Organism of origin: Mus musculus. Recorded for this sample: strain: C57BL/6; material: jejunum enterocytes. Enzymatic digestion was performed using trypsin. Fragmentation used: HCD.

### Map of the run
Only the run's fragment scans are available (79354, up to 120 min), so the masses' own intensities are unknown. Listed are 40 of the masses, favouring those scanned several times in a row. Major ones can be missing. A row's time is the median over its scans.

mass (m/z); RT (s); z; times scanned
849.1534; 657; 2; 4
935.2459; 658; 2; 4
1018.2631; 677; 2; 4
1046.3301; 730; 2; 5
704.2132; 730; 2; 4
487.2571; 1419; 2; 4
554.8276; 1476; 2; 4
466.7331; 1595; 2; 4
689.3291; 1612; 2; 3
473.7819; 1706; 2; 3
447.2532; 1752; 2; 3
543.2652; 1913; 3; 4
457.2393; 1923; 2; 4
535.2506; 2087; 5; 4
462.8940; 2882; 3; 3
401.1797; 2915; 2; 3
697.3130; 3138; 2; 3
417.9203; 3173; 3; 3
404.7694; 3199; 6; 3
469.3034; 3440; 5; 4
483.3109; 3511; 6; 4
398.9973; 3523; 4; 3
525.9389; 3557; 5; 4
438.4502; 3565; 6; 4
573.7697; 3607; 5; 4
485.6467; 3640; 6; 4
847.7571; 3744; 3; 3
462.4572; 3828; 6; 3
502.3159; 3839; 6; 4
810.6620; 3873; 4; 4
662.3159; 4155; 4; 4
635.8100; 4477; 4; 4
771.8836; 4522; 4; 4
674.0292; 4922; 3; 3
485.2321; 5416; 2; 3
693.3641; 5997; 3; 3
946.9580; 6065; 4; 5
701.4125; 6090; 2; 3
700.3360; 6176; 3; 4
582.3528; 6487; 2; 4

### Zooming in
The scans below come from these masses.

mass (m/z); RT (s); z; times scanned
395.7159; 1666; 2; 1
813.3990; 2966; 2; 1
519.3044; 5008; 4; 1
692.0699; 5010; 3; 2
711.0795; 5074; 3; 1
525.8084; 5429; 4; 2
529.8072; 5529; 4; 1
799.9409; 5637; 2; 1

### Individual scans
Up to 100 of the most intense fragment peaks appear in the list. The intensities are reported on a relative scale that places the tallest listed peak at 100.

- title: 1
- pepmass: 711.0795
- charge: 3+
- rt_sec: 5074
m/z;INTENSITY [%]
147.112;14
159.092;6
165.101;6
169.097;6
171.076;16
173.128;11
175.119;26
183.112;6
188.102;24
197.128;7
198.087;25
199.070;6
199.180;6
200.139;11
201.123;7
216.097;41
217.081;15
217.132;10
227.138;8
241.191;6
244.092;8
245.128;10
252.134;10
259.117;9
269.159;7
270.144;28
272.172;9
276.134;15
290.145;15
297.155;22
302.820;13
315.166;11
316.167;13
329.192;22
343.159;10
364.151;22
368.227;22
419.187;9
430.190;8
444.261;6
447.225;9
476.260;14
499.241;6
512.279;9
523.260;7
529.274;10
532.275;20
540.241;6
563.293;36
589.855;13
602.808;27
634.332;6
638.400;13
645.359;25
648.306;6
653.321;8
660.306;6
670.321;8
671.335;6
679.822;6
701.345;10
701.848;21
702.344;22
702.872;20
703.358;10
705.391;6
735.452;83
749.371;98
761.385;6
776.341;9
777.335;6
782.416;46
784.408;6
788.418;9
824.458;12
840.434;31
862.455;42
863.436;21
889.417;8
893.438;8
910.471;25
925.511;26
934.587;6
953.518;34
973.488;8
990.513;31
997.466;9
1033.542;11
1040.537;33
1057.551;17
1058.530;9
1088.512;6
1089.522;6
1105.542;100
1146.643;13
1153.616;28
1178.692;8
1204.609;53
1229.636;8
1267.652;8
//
Marked peaks:
- y_1, 175.119
- a_3, 200.139
- y_7^2, 368.227
- b_5, 523.260
- y_11^2, 589.855
- y_6, 638.400
- b_6, 670.321
- parent-17^3, 705.391
- y_7, 735.452
- b_8, 840.434
- y_9, 934.587
- b_9, 953.518
- y_11, 1178.692
Proposed peptide: AGVH(+57.02)TFLGIPFAKPPVGPLR
Probability correct: 0.20
Close rivals: (+57.02)-AGVHTFLGIPFAKPPVGPLR [0.10]
The doubt is over which residue is modified.

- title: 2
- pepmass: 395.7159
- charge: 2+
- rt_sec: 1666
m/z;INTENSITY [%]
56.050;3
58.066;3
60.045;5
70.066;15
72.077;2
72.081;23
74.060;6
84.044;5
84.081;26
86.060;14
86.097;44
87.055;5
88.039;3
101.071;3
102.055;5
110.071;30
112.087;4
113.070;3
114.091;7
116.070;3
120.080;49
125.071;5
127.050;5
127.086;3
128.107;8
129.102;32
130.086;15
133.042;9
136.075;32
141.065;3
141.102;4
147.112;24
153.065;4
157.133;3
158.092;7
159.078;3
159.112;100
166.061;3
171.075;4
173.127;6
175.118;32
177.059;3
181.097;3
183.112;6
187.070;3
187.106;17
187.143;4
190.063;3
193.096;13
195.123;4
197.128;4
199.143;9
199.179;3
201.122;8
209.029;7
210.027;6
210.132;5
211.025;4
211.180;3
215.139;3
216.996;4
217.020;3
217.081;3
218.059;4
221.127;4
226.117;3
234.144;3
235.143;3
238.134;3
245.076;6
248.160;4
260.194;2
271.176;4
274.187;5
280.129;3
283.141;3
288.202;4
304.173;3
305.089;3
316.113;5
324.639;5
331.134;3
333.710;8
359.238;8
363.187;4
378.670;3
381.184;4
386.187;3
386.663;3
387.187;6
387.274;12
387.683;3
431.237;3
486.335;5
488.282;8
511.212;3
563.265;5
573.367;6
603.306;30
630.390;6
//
Marked peaks:
- imm(S), 60.045
- imm(V), 72.081
- imm(L/I), 86.097
- imm(R-17), 112.087
- a_1, 133.042
- y_1-17, 158.092
- y_1, 175.118
- a_2, 190.063
- b_2, 218.059
- y_2, 274.187
- b_3, 305.089
- y_3, 387.274
- y_4, 486.335
- y_5, 573.367
- y_6, 630.390
Proposed peptide: C(+57.02)GSVLVR
Probability correct: 0.99

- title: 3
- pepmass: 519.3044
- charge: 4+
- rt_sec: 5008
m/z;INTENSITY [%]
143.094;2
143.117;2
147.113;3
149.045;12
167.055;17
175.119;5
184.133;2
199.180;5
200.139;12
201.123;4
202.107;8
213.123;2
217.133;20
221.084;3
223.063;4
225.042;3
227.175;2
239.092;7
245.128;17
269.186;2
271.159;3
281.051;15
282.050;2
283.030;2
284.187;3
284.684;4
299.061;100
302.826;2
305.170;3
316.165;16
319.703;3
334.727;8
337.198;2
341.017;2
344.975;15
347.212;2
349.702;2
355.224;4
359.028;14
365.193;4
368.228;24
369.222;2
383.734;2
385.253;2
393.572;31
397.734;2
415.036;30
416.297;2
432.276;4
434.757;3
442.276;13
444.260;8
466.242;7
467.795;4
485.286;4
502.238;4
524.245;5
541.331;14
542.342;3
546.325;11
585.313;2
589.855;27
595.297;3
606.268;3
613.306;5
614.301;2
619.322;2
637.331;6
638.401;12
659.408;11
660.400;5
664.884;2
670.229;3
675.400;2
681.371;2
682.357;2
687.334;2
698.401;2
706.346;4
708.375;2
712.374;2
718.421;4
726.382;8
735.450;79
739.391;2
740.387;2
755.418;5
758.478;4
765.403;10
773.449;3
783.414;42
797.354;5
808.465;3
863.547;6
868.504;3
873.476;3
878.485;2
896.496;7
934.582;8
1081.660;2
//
Marked peaks:
- y_1, 175.119
- a_3, 200.139
- int(PF-28), 217.133
- int(PF), 245.128
- int(PFA), 316.165
- y_6^2, 319.703
- a_4, 337.198
- b_4, 365.193
- y_7^2, 368.228
- y_3, 385.253
- y_11^3, 393.572
- y_8^2, 432.276
- y_4, 442.276
- int(PFAK), 444.260
- b_5, 466.242
- y_9^2, 467.795
- y_10^2, 541.331
- a_6, 585.313
- y_11^2, 589.855
- b_6-18, 595.297
- b_6, 613.306
- y_6, 638.401
- b_7-18, 708.375
- y_7-17, 718.421
- y_7, 735.450
- a_8, 755.418
- b_8-18, 765.403
- b_8, 783.414
- y_8, 863.547
- a_9, 868.504
- b_9-18, 878.485
- b_9, 896.496
- y_9, 934.582
- y_10, 1081.660
Proposed peptide: AGVHTFLGIPFAKPPVGPLR
Probability correct: 0.99
Likely interfering peptide: SLHDALC(+57.02)VLAQTVK, 3+, precursor 518.95. Ions: y_1 147.113, b_2 201.123, b_5 524.245, y_5 546.325, b_6 637.331, y_6 659.408, y_7 758.478, b_7 797.354

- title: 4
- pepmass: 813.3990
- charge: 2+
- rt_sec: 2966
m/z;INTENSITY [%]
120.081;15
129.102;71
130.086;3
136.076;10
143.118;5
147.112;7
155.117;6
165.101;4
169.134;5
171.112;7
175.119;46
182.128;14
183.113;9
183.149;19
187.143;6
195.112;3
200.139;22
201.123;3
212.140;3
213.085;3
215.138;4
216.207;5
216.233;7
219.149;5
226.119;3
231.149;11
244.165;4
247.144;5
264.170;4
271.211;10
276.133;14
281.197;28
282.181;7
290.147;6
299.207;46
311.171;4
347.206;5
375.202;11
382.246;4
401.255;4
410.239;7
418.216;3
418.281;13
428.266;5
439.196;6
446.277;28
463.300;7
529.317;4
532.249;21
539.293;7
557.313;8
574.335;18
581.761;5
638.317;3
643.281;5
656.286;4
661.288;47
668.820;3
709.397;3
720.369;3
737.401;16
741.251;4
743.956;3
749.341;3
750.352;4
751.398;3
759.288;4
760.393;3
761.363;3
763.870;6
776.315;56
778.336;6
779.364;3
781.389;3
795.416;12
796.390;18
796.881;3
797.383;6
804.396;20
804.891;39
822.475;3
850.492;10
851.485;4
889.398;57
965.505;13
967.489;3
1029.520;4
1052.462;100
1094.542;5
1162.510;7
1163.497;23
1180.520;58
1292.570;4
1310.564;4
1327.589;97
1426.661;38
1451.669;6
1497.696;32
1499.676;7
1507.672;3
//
Marked peaks:
- imm(F), 120.081
- imm(Y), 136.076
- int(AV-28), 143.118
- int(AV), 171.112
- y_1, 175.119
- b_2-18, 182.128
- b_2-17, 183.113
- b_2, 200.139
- int(VF-28), 219.149
- int(VF), 247.144
- a_3, 271.211
- int(FQ), 276.133
- b_3-18, 281.197
- b_3-17, 282.181
- y_2, 290.147
- b_3, 299.207
- int(VFQ), 375.202
- a_4, 418.281
- b_4-18, 428.266
- int(FQY), 439.196
- b_4, 446.277
- y_4, 532.249
- b_5-17, 557.313
- b_5, 574.335
- y_9-18^2, 581.761
- y_5-18, 643.281
- y_5, 661.288
- b_11^2, 668.820
- a_6, 709.397
- b_6-17, 720.369
- b_6, 737.401
- y_12^2, 749.341
- y_6-17, 759.288
- y_6, 776.315
- parent-18^2, 804.396
- parent-17^2, 804.891
- b_7, 850.492
- y_7, 889.398
- b_8, 965.505
- y_8, 1052.462
- b_9, 1094.542
- y_9-18, 1162.510
- y_9-17, 1163.497
- y_9, 1180.520
- y_10-17, 1310.564
- y_10, 1327.589
- y_11, 1426.661
- b_12, 1451.669
- y_12, 1497.696
Proposed peptide: KAVFQYIDENQDR
Probability correct: 0.99

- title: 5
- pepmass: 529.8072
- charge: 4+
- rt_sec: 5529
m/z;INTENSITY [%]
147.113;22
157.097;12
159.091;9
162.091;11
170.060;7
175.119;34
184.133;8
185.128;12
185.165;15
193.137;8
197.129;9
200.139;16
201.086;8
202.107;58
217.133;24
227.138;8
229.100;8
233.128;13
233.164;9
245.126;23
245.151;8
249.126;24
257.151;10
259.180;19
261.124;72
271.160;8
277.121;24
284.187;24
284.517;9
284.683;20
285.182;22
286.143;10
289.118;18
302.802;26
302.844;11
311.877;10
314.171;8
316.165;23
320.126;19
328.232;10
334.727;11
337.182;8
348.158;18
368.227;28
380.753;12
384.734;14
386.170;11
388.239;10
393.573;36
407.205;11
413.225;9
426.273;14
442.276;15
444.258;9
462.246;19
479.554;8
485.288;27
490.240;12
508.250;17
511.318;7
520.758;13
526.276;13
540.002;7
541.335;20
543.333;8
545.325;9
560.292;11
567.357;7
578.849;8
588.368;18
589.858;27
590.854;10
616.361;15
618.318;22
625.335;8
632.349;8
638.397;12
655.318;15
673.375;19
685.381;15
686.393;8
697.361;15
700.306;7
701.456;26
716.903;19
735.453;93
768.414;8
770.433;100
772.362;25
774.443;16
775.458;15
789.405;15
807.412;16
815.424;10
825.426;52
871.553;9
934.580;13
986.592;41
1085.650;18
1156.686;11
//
Against scan 3, the neutral mass is about 42.01 Da heavier. The peaks in common include scan 3's y_1, y_4, y_6, y_7, y_7^2, y_9, y_11^2 and y_11^3. Moved by the same mass: that scan's b_4 to 407.205, b_5 to 508.250, b_6 to 655.318, b_8 to 825.426.
Marked peaks:
- y_1, 175.119
- int(PFA), 316.165
- y_7^2, 368.227
- y_11^3, 393.573
- b_4, 407.205
- y_4, 442.276
- int(PFAK), 444.258
- b_5-18, 490.240
- b_5, 508.250
- y_11^2, 589.858
- y_17^3, 616.361
- y_6, 638.397
- b_6, 655.318
- y_7, 735.453
- b_7, 768.414
- b_8-18, 807.412
- b_8, 825.426
- y_9, 934.580
Proposed peptide: (+42.01)-AGVHTFLGIPFAKPPVGPLR
Probability correct: 0.80

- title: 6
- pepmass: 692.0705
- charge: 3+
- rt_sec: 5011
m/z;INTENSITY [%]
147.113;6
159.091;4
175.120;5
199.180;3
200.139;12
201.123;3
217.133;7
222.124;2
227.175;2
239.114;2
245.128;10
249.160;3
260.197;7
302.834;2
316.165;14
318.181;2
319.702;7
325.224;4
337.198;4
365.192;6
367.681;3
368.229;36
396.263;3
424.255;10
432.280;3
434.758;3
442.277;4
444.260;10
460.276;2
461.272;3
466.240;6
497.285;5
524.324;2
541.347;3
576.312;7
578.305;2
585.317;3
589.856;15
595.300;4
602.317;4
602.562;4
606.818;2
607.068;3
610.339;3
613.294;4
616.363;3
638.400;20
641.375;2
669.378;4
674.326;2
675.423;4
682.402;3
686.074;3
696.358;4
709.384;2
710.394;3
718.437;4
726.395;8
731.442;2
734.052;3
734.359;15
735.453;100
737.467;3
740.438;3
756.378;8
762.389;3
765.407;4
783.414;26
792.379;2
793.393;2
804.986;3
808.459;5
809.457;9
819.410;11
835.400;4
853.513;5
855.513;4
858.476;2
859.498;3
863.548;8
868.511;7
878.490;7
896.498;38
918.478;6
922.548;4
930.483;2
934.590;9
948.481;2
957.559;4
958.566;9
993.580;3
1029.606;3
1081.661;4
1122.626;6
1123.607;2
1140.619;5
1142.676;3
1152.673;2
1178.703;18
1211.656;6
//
The same neutral mass as scan 3, in a different charge state and at about the same time. Recurring here: that scan's y_6^2, y_7, y_7^2, y_8, y_8^2, y_9, y_10 and y_11^2.
Marked peaks:
- y_1, 175.120
- a_3, 200.139
- int(PF-28), 217.133
- int(HT), 239.114
- int(PF), 245.128
- int(PFA), 316.165
- int(FLG), 318.181
- y_6^2, 319.702
- a_4, 337.198
- b_4, 365.192
- y_7^2, 368.229
- y_8^2, 432.280
- y_4, 442.277
- int(PFAK), 444.260
- b_5, 466.240
- b_10^2, 497.285
- y_5-17, 524.324
- y_5, 541.347
- y_11^2, 589.856
- b_6-18, 595.300
- y_17^3, 616.363
- y_6, 638.400
- parent-18^3, 686.074
- b_14-17^2, 710.394
- y_7-17, 718.437
- b_7, 726.395
- y_14^2, 731.442
- y_7, 735.453
- b_8-18, 765.407
- b_8, 783.414
- y_15^2, 804.986
- b_16-17^2, 808.459
- y_16^2, 855.513
- y_8, 863.548
- b_9-18, 878.490
- b_9, 896.498
- y_9, 934.590
- y_19-17^2, 993.580
- y_10, 1081.661
- b_11-18, 1122.626
- b_11, 1140.619
- y_11, 1178.703
- b_12, 1211.656
Proposed peptide: AGVHTFLGIPFAKPPVGPLR
Probability correct: 0.99

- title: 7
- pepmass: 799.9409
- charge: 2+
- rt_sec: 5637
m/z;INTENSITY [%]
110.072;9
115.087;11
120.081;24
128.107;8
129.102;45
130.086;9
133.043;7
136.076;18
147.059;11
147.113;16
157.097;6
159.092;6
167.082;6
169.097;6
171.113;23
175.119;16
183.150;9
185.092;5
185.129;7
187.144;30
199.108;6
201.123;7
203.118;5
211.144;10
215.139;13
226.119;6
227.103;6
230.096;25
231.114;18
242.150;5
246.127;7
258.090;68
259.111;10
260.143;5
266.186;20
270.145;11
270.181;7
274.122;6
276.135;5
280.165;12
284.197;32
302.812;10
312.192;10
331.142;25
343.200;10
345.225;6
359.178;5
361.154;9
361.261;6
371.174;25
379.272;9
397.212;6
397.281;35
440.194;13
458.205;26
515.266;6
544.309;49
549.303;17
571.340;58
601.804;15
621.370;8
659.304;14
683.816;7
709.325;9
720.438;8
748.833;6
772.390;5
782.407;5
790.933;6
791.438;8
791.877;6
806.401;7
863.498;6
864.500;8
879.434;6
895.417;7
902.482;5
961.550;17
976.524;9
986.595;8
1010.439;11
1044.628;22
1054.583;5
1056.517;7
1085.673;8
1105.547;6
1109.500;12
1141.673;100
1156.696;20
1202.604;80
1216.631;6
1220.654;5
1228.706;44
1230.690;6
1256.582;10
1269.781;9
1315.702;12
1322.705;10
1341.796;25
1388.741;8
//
Marked peaks:
- imm(C(cam)), 133.043
- imm(Y), 136.076
- y_1, 175.119
- a_2, 230.096
- b_2, 258.090
- int(IGL), 284.197
- y_3, 345.225
- int(C(+57.02)LS), 361.154
- b_3, 371.174
- b_4-18, 440.194
- b_4, 458.205
- y_10^2, 571.340
- y_5, 621.370
- y_6, 720.438
- parent-18^2, 790.933
- parent-17^2, 791.438
- b_8, 879.434
- y_9, 1044.628
- y_10, 1141.673
- y_11, 1228.706
- y_12, 1341.796
Proposed peptide: PC(+57.02)LSPPNIVYIGLR
Probability correct: 0.99

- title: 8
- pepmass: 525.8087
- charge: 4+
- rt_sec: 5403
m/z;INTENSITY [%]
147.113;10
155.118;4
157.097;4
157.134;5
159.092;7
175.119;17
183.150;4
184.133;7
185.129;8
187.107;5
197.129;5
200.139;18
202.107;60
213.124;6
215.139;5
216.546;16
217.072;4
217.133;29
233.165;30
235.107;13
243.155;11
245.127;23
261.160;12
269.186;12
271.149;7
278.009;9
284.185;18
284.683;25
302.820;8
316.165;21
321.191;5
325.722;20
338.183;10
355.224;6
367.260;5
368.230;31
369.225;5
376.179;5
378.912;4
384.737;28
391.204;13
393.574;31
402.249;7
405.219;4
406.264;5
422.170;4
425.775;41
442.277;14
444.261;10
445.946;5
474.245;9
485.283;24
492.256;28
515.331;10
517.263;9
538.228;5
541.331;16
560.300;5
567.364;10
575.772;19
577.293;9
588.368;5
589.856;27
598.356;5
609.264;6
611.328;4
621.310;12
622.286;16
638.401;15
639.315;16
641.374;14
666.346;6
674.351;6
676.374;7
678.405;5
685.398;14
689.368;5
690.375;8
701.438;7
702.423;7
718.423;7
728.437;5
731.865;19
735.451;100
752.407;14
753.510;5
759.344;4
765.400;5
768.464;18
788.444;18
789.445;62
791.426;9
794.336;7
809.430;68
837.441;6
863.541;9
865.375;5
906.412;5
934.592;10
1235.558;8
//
Compared with scan 6, this peptide measures about 26.02 Da heavier. Recurring here: that scan's y_1, y_4, y_6, y_7, y_7^2, y_8, y_9 and y_11^2. Shifted by that mass: scan 6's b_4 to 391.204, b_5 to 492.256, b_7 to 752.407, b_8 to 809.430.
Marked peaks:
- y_1, 175.119
- int(PFA), 316.165
- int(VHT), 338.183
- y_7^2, 368.230
- b_4, 391.204
- y_11^3, 393.574
- b_8^2, 405.219
- y_4, 442.277
- int(PFAK), 444.261
- b_5-18, 474.245
- b_5, 492.256
- y_10^2, 541.331
- y_11^2, 589.856
- b_6-18, 621.310
- y_6, 638.401
- y_7-17, 718.423
- y_7, 735.451
- b_7, 752.407
- b_8-18, 791.426
- b_8, 809.430
- y_8, 863.541
- y_9, 934.592
Proposed peptide: (+26.02)-AGVHTFLGIPFAKPPVGPLR
Probability correct: 0.70

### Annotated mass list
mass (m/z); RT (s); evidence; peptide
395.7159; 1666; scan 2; C(+57.02)GSVLVR
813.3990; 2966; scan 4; KAVFQYIDENQDR
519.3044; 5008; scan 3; AGVHTFLGIPFAKPPVGPLR
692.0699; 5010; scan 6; AGVHTFLGIPFAKPPVGPLR
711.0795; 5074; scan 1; AGVH(+57.02)TFLGIPFAKPPVGPLR (only a guess)
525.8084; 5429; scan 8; (+26.02)-AGVHTFLGIPFAKPPVGPLR (uncertain)
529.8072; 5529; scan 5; (+42.01)-AGVHTFLGIPFAKPPVGPLR (uncertain)
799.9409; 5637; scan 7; PC(+57.02)LSPPNIVYIGLR